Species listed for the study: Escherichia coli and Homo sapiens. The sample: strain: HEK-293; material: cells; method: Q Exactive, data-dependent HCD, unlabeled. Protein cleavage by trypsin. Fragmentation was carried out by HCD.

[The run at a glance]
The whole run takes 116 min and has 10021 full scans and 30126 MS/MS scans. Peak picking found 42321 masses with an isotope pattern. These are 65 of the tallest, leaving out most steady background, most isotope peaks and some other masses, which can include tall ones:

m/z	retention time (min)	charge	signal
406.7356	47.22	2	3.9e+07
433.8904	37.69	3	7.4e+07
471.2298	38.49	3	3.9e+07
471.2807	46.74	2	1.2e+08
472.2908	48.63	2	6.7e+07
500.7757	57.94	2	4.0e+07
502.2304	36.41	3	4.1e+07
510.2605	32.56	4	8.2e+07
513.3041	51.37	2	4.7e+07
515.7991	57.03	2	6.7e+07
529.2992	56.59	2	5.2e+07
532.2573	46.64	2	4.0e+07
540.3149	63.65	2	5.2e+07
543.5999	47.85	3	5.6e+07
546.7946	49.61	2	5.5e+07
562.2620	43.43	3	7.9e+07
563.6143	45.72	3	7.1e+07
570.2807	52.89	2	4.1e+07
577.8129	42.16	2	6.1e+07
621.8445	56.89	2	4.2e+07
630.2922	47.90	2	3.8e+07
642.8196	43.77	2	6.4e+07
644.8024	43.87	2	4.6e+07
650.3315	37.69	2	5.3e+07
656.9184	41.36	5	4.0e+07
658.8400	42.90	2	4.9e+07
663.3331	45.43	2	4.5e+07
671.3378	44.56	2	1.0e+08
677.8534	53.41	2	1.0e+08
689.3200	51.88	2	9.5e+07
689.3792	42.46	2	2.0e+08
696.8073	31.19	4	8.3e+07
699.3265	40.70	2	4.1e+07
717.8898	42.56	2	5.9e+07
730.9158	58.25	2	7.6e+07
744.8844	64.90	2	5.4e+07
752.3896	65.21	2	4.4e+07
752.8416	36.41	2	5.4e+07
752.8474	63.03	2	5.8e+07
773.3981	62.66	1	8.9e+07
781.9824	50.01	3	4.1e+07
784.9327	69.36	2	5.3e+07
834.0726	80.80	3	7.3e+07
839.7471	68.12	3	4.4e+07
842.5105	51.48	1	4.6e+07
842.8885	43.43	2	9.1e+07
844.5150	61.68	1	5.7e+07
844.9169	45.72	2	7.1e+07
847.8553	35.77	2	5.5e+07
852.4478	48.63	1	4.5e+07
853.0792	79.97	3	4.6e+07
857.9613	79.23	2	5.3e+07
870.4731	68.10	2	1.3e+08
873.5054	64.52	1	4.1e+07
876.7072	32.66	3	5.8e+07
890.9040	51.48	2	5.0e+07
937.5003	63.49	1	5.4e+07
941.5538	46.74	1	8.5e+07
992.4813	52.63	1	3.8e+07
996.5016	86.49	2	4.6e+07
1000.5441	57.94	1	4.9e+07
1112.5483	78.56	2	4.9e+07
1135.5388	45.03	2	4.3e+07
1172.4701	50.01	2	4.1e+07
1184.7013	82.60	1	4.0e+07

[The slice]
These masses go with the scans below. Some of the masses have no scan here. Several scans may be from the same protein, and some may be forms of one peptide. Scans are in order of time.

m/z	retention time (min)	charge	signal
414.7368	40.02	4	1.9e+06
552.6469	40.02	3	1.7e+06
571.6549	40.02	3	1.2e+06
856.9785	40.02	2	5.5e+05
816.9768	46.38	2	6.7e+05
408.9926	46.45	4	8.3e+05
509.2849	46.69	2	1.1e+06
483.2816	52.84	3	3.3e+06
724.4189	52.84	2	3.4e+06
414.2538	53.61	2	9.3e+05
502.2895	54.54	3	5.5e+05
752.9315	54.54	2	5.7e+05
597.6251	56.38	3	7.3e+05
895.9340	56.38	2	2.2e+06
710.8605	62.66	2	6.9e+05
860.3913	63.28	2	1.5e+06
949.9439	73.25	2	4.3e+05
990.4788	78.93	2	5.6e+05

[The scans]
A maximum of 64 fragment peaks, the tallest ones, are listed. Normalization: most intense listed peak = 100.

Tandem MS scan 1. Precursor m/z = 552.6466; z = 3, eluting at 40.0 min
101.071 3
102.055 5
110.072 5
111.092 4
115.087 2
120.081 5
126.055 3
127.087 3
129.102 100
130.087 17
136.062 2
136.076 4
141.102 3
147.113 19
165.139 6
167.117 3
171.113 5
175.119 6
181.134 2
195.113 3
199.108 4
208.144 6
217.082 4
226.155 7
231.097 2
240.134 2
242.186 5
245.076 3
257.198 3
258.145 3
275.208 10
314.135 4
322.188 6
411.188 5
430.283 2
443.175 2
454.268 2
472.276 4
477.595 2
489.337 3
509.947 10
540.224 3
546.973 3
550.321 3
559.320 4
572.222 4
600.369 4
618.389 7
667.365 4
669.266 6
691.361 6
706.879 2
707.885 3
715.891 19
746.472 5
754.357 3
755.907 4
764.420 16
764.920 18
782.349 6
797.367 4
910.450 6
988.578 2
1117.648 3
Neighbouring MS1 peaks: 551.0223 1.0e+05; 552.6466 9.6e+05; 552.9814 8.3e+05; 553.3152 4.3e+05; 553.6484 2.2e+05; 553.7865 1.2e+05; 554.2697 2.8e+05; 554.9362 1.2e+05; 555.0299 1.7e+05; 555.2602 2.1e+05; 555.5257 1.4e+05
Assigned peaks:
102.055 → imm(E)
129.102 → y1-H2O+
130.087 → y1-NH3+
147.113 → y1+
208.144 → b2-H2O+
226.155 → b2+
257.198 → y2-H2O+
275.208 → y2+
314.135 → PTD internal
411.188 → PPTD internal
430.283 → y7++
443.175 → PTDE internal
472.276 → LKET internal
477.595 → y12+++
489.337 → y4+
509.947 → y13+++
546.973 → p-NH3+++
550.321 → y9-H2O++
559.320 → y9++
572.222 → PTDEE internal
600.369 → y5-H2O+
618.389 → y5+
667.365 → y11++
691.361 → b12++
706.879 → y12-H2O++
715.891 → y12++
746.472 → y6+
755.907 → y13-NH3++
764.420 → y13++
764.920 → y13++ M+1
797.367 → b7+
910.450 → b8+
1117.648 → y9+
Peptide call: KPPTDEELKETIKK, probability 99%

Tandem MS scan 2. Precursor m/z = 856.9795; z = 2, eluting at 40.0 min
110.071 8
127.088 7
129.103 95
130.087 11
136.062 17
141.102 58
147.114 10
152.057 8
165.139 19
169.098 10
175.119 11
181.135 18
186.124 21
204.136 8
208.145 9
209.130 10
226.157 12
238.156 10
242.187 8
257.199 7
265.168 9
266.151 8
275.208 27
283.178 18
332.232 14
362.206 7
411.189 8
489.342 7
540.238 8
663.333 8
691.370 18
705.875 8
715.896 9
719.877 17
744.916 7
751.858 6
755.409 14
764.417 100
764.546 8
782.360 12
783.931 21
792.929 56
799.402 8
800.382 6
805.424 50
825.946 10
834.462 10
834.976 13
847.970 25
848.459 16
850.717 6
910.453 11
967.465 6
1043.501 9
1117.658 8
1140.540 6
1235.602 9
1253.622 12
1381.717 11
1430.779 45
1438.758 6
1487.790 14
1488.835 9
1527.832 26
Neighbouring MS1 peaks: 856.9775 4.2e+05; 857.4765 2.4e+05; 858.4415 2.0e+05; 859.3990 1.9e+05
Relative to scan 1, this peptide measures about 57.03 Da heavier. Recurring here: that scan's y1+, y2+, y4+, y9+, y12++ and y13++. Moved by the same mass, divided by the ion's charge: scan 1's b2+ to 283.178, b8+ to 967.465, b12++ to 719.877.
Assigned peaks:
129.103 → y1-H2O+
130.087 → y1-NH3+
147.114 → y1+
257.199 → y2-H2O+
265.168 → b2-H2O+
266.151 → b2-NH3+
275.208 → y2+
283.178 → b2+
411.189 → PPTD internal
489.342 → y4+
663.333 → b11++
715.896 → y12++
719.877 → b12++
755.409 → y13-H2O++
764.417 → y13++
783.931 → b13++
847.970 → p-H2O++
848.459 → p-NH3++
967.465 → b8+
1117.658 → y9+
1430.779 → y12+
1438.758 → b12+
1527.832 → y13+
Peptide call: K(cam)PPTDEELKETIKK, probability 80% or (cam)-KPPTDEELKETIKK, probability 10%

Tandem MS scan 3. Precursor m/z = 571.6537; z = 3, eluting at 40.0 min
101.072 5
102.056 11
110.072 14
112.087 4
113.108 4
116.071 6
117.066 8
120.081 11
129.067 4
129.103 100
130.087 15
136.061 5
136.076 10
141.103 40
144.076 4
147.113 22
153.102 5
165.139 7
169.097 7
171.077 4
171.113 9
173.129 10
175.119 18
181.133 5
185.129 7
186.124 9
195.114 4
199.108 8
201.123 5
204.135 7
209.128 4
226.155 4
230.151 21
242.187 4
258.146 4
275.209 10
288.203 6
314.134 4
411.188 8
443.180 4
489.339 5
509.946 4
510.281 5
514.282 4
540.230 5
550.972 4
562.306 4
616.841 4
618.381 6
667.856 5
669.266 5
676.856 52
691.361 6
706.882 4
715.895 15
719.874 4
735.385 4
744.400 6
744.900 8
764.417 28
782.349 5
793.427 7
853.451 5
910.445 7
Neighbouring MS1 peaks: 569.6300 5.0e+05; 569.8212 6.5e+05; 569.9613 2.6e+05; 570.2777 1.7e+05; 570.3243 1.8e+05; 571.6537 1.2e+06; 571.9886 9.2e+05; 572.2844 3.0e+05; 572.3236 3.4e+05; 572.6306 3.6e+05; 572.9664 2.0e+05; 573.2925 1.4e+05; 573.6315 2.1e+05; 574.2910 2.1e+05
Against scan 1, the neutral mass is about 57.02 Da heavier. Shared peaks include scan 1's y1+, y2+, y4+, y5+, y12++, y13++ and y13+++. Shifted by that mass, divided by the ion's charge: scan 1's b12++ to 719.874.
Assigned peaks:
102.056 → imm(E)
129.103 → y1-H2O+
130.087 → y1-NH3+
147.113 → y1+
186.124 → b1+
275.209 → y2+
489.339 → y4+
509.946 → y13+++
510.281 → y13+++ M+1
616.841 → y10++
618.381 → y5+
706.882 → y12-H2O++
715.895 → y12++
719.874 → b12++
764.417 → y13++
Peptide call: (cam)-KPPTDEELKETIKK, probability 55% or K(cam)PPTDEELKETIKK, probability 35%

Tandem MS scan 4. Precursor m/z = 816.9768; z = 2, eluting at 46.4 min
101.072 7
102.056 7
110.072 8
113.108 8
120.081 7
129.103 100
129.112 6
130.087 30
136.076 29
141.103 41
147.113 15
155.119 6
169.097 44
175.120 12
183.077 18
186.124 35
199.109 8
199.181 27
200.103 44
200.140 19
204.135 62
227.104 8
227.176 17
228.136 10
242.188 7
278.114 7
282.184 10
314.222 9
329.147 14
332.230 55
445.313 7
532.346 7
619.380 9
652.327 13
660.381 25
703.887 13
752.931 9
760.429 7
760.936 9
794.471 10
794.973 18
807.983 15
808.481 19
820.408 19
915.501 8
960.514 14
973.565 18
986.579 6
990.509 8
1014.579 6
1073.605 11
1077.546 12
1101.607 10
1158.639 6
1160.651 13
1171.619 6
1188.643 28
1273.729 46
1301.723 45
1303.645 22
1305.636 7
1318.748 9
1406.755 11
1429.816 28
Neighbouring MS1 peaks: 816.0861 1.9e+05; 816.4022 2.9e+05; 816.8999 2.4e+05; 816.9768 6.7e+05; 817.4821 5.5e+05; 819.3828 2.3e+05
Assigned peaks:
129.103 → y1-H2O+
129.112 → imm(R)
130.087 → y1-NH3+
136.076 → imm(Y)
147.113 → y1+
199.181 → a2+
227.176 → b2+
314.222 → y2-H2O+
332.230 → y2+
445.313 → y3+
532.346 → y4+
619.380 → y5+
660.381 → b5+
703.887 → y12++
760.429 → y13++
760.936 → y13++ M+1
807.983 → p-H2O++
808.481 → p-H2O++ M+1
915.501 → b8+
973.565 → y9+
986.579 → a9+
1014.579 → b9+
1073.605 → a10+
1101.607 → b10+
1160.651 → a11+
1171.619 → b11-NH3+
1188.643 → b11+
1273.729 → a12+
1301.723 → b12+
1406.755 → y12+
Peptide call: LLYNRPGTVSSLK(cam)K, probability 65% or LLYNRPGTVSSLKK(cam), probability 10%

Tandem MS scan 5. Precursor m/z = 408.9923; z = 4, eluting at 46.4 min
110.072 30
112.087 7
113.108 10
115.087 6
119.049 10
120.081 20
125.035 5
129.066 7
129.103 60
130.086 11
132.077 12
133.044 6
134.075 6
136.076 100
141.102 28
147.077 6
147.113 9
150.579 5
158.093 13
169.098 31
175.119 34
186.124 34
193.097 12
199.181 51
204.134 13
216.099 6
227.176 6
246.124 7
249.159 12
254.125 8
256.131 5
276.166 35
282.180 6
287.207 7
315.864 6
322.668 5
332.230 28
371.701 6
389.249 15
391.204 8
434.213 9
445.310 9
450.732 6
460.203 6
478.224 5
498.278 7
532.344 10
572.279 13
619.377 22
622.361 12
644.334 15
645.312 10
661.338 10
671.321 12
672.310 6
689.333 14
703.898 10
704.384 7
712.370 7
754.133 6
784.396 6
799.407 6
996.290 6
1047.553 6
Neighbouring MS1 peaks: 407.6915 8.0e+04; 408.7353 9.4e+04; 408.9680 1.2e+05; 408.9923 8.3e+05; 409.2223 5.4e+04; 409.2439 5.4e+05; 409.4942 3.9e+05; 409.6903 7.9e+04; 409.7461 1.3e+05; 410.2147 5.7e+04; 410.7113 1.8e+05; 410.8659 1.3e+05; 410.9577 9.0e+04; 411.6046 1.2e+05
Assigned peaks:
112.087 → imm(R-NH3)
129.103 → y1-H2O+
130.086 → y1-NH3+
136.076 → imm(Y)
147.113 → y1+
199.181 → a2+
227.176 → b2+
256.131 → PGT internal
332.230 → y2+
434.213 → YNR internal
445.310 → y3+
532.344 → y4+
619.377 → y5+
622.361 → y11++
703.898 → y12++
Peptide call: LLYNRPGTVSSLK(cam)K, probability 75%

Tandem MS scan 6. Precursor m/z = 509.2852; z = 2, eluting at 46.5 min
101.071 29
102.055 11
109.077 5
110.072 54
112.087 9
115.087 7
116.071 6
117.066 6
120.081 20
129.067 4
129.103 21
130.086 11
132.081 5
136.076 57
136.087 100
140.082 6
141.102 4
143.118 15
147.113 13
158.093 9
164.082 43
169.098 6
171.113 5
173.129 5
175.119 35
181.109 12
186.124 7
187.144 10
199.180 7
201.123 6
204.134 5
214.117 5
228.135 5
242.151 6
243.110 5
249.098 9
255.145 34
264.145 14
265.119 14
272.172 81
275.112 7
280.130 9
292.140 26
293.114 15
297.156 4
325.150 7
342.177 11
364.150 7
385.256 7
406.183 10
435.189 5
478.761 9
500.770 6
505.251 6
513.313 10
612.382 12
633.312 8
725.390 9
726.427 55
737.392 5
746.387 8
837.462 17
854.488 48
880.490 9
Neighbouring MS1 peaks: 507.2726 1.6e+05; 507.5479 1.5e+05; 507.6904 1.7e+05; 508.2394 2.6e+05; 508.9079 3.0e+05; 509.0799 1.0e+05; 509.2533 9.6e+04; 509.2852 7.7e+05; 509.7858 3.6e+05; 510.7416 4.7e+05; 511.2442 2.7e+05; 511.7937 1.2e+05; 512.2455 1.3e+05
Assigned peaks:
101.071 → imm(Q)
110.072 → imm(H)
112.087 → imm(R-NH3)
136.087 → a1+
158.093 → y1-NH3+
164.082 → b1+
175.119 → y1+
186.124 → NV-CO internal
214.117 → NV internal
228.135 → VQ internal
242.151 → QL internal
243.110 → QN internal
255.145 → y2-NH3+
264.145 → a2+
272.172 → y2+
275.112 → b2-NH3+
292.140 → b2+
342.177 → QNV internal
385.256 → y3+
406.183 → b3+
500.770 → p-NH3++
505.251 → b4+
513.313 → y4+
612.382 → y5+
633.312 → b5+
726.427 → y6+
746.387 → b6+
837.462 → y7-NH3+
854.488 → y7+
Peptide call: (+26)-HQNVQLPR, probability 90%

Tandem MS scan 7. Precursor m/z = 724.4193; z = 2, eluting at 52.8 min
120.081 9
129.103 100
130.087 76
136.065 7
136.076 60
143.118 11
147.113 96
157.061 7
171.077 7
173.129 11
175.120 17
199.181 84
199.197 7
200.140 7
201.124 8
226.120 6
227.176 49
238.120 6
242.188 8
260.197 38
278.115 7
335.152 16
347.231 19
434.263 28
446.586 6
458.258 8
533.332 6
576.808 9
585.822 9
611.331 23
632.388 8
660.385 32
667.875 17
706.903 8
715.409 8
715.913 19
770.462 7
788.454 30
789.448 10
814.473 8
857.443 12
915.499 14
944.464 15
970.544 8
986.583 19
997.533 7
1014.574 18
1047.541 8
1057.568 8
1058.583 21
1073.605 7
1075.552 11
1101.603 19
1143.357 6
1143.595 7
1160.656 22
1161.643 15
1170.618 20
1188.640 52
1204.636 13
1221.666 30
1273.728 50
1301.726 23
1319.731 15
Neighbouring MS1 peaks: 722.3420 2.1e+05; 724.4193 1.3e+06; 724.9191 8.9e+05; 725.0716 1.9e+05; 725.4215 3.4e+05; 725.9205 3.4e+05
Assigned peaks:
129.103 → y1-H2O+
130.087 → y1-NH3+
136.076 → imm(Y)
147.113 → y1+
173.129 → TV-CO internal
199.181 → a2+
201.124 → TV internal
227.176 → b2+
242.188 → y2-H2O+
260.197 → y2+
278.115 → YN internal
347.231 → y3+
434.263 → y4+
458.258 → b8++
533.332 → y5+
585.822 → b11-H2O++
611.331 → y11++
632.388 → a5+
660.385 → b5+
667.875 → y12++
715.409 → p-H2O++
715.913 → p-NH3++
788.454 → y8+
915.499 → b8+
986.583 → a9+
1014.574 → b9+
1058.583 → y10+
1101.603 → b10+
1170.618 → b11-H2O+
1188.640 → b11+
1204.636 → y11-NH3+
1221.666 → y11+
1273.728 → a12+
1301.726 → b12+
Peptide call: LLYNRPGTVSSLK, probability 99%

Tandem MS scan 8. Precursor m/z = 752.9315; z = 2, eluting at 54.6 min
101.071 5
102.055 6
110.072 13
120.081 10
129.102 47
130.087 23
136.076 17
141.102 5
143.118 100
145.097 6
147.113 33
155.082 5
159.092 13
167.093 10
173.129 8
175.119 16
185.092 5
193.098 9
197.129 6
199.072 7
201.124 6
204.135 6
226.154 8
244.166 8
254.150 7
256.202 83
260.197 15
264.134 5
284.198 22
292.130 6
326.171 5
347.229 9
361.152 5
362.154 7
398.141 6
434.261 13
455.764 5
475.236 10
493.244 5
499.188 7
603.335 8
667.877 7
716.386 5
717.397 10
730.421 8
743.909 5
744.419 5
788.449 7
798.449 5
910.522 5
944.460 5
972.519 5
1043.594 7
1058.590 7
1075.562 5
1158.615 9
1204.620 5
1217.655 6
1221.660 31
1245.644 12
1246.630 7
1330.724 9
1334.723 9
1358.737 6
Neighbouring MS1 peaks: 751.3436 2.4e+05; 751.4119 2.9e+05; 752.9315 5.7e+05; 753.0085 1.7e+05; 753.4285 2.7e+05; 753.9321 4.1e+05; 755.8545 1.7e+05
Against scan 7, the neutral mass is about 57.02 Da heavier. Shared peaks include that scan's y1+, y2+, y3+, y4+, y8+, y10+, y11+ and y12++. Moved by the same mass: that scan's b2+ to 284.198, b5+ to 717.397, b8+ to 972.519, b10+ to 1158.615, b11+ to 1245.644.
Assigned peaks:
129.102 → y1-H2O+
130.087 → y1-NH3+
136.076 → imm(Y)
143.118 → a1+
147.113 → y1+
155.082 → PG internal
173.129 → TV-CO internal
201.124 → TV internal
256.202 → a2+
260.197 → y2+
284.198 → b2+
347.229 → y3+
434.261 → y4+
667.877 → y12++
717.397 → b5+
743.909 → p-H2O++
744.419 → p-NH3++
788.449 → y8+
972.519 → b8+
1058.590 → y10+
1158.615 → b10+
1204.620 → y11-NH3+
1217.655 → a11+
1221.660 → y11+
1245.644 → b11+
1334.723 → y12+
1358.737 → b12+
Peptide call: (cam)-LLYNRPGTVSSLK, probability 85%

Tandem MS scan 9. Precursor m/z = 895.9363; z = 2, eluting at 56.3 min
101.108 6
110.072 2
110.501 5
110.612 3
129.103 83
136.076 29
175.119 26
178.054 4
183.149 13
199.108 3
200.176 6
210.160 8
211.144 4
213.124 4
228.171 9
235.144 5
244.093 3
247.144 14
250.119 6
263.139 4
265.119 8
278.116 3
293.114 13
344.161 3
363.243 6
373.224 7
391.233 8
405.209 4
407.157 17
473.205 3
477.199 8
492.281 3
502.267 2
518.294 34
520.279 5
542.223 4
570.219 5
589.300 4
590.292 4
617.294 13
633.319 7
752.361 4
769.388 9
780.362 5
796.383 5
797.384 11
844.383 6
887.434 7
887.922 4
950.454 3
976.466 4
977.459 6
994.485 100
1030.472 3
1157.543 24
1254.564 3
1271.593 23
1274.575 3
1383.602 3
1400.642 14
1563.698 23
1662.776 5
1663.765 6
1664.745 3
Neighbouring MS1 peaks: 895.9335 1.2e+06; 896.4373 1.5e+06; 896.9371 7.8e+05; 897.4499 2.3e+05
Assigned peaks:
101.108 → a1+
136.076 → imm(Y)
175.119 → y1+
199.108 → PT internal
200.176 → a2+
210.160 → b2-H2O+
211.144 → b2-NH3+
228.171 → b2+
235.144 → VY-CO internal
244.093 → EN internal
250.119 → NY-CO internal
263.139 → VY internal
265.119 → TY internal
278.116 → NY internal
293.114 → YE internal
363.243 → a3+
373.224 → b3-H2O+
391.233 → b3+
405.209 → y3+
407.157 → YEN internal
477.199 → PTYD internal
492.281 → a4+
502.267 → b4-H2O+
518.294 → y4+
520.279 → b4+
570.219 → YENY internal
617.294 → b5-NH3+
633.319 → y5+
769.388 → a6+
780.362 → b6-NH3+
796.383 → y6+
797.384 → b6+
976.466 → y8-H2O+
994.485 → y8+
1157.543 → y9+
1254.564 → y10-NH3+
1271.593 → y10+
1383.602 → y11-NH3+
1400.642 → y11+
1563.698 → y12+
1662.776 → y13+
Peptide call: KVYENYPTYDLTER, probability 99%

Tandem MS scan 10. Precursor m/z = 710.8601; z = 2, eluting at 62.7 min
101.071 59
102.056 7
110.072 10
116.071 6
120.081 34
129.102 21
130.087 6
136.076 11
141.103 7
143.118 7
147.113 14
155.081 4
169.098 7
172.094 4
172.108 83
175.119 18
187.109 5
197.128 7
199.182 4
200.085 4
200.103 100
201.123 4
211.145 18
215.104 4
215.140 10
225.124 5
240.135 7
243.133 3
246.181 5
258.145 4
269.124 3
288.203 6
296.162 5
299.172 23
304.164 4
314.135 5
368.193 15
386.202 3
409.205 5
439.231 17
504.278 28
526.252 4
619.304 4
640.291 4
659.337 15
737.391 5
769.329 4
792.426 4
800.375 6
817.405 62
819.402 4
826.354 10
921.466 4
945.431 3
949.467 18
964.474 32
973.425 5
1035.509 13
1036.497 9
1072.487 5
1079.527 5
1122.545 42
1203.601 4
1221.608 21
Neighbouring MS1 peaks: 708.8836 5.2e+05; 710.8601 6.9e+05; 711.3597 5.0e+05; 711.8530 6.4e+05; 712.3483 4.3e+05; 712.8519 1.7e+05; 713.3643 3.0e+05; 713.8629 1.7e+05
Assigned peaks:
101.071 → a1+
102.056 → imm(E)
120.081 → imm(F)
169.098 → VS-H2O internal
172.108 → a2+
175.119 → y1+
187.109 → VS internal
200.103 → b2+
201.123 → SL internal
215.140 → LE-CO internal
225.124 → LE-H2O internal
240.135 → AVS-H2O internal
243.133 → LE internal
258.145 → AVS internal
299.172 → b3+
304.164 → y2+
314.135 → PTD internal
368.193 → b4-H2O+
386.202 → b4+
409.205 → y7++
439.231 → b5-H2O+
504.278 → y4+
619.304 → y5+
800.375 → y7-NH3+
817.405 → y7+
964.474 → y8+
1035.509 → y9+
1122.545 → y10+
1203.601 → y11-H2O+
1221.608 → y11+
Peptide call: (cam)-AAVSAFPTDSLER, probability 70%

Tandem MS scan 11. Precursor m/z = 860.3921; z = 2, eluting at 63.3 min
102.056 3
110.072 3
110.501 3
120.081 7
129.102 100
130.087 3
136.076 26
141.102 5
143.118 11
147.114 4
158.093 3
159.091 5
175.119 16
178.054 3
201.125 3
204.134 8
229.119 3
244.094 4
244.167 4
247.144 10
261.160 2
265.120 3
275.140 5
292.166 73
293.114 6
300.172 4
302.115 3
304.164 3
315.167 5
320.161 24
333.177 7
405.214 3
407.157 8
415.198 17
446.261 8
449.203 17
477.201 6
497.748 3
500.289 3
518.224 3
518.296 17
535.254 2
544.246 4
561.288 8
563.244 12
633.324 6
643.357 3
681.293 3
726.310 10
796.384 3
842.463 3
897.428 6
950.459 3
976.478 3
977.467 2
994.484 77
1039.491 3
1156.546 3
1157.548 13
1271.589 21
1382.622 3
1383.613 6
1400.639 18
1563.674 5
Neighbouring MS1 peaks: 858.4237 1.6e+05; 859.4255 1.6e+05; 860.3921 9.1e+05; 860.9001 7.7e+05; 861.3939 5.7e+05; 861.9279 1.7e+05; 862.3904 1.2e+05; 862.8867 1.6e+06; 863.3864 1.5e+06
Compared with scan 9, this peptide measures about 71.09 Da lighter. Shared peaks include that scan's y4+, y5+, y6+, y8+, y9+, y10+, y11+ and y12+. Moved by the same mass: scan 9's b6+ to 726.310 (b5+ here).
Assigned peaks:
102.056 → imm(E)
129.102 → a1+
136.076 → imm(Y)
158.093 → y1-NH3+
175.119 → y1+
201.125 → DL-CO internal
229.119 → DL internal
244.094 → EN internal
265.120 → TY internal
292.166 → a2+
293.114 → YE internal
304.164 → y2+
320.161 → b2+
405.214 → y3+
407.157 → YEN internal
449.203 → b3+
477.201 → PTYD internal
497.748 → y8++
500.289 → y4-H2O+
518.296 → y4+
535.254 → a4+
563.244 → b4+
633.324 → y5+
726.310 → b5+
796.384 → y6+
897.428 → y7+
976.478 → y8-H2O+
977.467 → y8-NH3+
994.484 → y8+
1157.548 → y9+
1271.589 → y10+
1382.622 → y11-H2O+
1383.613 → y11-NH3+
1400.639 → y11+
1563.674 → y12+
Peptide call: (cam)-VYENYPTYDLTER, probability 80%

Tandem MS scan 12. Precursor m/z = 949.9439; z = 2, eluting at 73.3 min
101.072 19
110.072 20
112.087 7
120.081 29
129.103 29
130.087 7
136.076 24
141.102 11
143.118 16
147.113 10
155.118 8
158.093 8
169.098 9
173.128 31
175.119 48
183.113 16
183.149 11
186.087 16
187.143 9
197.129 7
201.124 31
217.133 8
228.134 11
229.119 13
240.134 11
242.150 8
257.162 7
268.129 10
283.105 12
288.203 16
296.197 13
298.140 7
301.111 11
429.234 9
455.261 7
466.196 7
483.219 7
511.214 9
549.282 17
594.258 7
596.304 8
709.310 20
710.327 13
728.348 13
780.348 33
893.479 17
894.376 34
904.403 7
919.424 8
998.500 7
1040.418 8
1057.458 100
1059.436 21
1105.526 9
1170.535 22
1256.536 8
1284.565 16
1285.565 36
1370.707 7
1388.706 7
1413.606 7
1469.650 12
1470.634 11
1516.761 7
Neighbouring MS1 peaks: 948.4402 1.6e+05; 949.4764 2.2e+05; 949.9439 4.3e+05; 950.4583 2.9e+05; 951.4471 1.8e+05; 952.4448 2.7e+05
Assigned peaks:
101.072 → imm(Q)
112.087 → imm(R-NH3)
136.076 → imm(Y)
158.093 → y1-NH3+
173.128 → a2+
175.119 → y1+
183.113 → b2-H2O+
186.087 → GQ internal
201.124 → b2+
229.119 → LD internal
288.203 → y2+
296.197 → b3-H2O+
301.111 → DGQ internal
429.234 → b4+
549.282 → y4+
596.304 → b6-H2O+
709.310 → y5+
780.348 → y6+
894.376 → y7+
1040.418 → y8-NH3+
1057.458 → y8+
1170.535 → y9+
1285.565 → y10+
1413.606 → y11+
1470.634 → y12+
Peptide call: LSLDGQN(deam)IYNAC(cam)C(cam)TLR, probability 85% or LSLDGQNIYNAC(cam)C(cam)TLR via the M+1 peak, probability 10%

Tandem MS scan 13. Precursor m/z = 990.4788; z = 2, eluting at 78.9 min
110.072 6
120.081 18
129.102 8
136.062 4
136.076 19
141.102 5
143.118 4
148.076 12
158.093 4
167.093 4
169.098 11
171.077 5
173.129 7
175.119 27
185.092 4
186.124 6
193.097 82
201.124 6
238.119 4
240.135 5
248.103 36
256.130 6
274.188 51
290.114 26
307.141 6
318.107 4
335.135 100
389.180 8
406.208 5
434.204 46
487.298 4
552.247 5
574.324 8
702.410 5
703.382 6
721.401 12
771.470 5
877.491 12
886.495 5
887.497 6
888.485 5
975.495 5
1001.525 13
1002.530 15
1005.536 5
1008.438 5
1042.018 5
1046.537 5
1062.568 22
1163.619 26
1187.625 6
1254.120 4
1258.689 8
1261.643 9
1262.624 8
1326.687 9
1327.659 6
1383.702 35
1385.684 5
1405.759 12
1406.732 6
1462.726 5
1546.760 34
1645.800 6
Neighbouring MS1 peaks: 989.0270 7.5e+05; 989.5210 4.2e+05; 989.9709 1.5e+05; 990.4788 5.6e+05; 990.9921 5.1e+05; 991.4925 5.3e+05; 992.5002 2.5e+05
Assigned peaks:
120.081 → imm(F)
136.076 → imm(Y)
158.093 → y1-NH3+
175.119 → y1+
193.097 → a1+
274.188 → y2+
307.141 → a2+
318.107 → b2-NH3+
335.135 → b2+
406.208 → a3+
434.204 → b3+
487.298 → y4+
574.324 → y5+
703.382 → y6-H2O+
721.401 → y6+
877.491 → y8+
1062.568 → y10+
1163.619 → y11+
1326.687 → y12+
1383.702 → y13+
1546.760 → y14+
Peptide call: (cam)-YNVYGYTGQGVFSNVVR, probability 70%

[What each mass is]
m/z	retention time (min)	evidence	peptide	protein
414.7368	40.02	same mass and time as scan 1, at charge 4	KPPTDEELKETIKK	DEK
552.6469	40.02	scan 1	KPPTDEELKETIKK	DEK
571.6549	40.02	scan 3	(cam)-KPPTDEELKETIKK (site uncertain)	DEK
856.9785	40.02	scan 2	K(cam)PPTDEELKETIKK (site uncertain)	DEK
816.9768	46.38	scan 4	LLYNRPGTVSSLK(cam)K (uncertain)	DEK, if the peptide is right
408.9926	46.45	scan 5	LLYNRPGTVSSLK(cam)K (uncertain)	DEK, if the peptide is right
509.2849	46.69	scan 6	(+26)-HQNVQLPR	PTBP1
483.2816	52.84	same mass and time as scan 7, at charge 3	LLYNRPGTVSSLK	DEK
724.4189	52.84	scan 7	LLYNRPGTVSSLK	DEK
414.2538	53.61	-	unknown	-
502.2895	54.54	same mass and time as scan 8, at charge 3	(cam)-LLYNRPGTVSSLK	DEK
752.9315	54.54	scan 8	(cam)-LLYNRPGTVSSLK	DEK
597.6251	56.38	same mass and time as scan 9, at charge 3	KVYENYPTYDLTER	DEK
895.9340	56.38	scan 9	KVYENYPTYDLTER	DEK
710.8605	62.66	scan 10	(cam)-AAVSAFPTDSLER (uncertain)	IRS4, if the peptide is right
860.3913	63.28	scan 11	(cam)-VYENYPTYDLTER (uncertain)	DEK, if the peptide is right
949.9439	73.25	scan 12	LSLDGQN(deam)IYNAC(cam)C(cam)TLR	PTBP1
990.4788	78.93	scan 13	(cam)-YNVYGYTGQGVFSNVVR (uncertain)	PRP4K, if the peptide is right

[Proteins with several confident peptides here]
- Scans 1, 2, 3, 7, 8 and 9: 3 peptides of Protein DEK (DEK, P35659, Homo sapiens). These scans cover residues 112-124, 318-331 and 349-362 of its 375 residues. Scans 4, 5 and 11 may belong here too.
- Scans 6 and 12: 2 peptides of Polypyrimidine tract-binding protein 1 (PTBP1, P26599, Homo sapiens). These scans cover residues 239-254 and 437-444 of its 557 residues.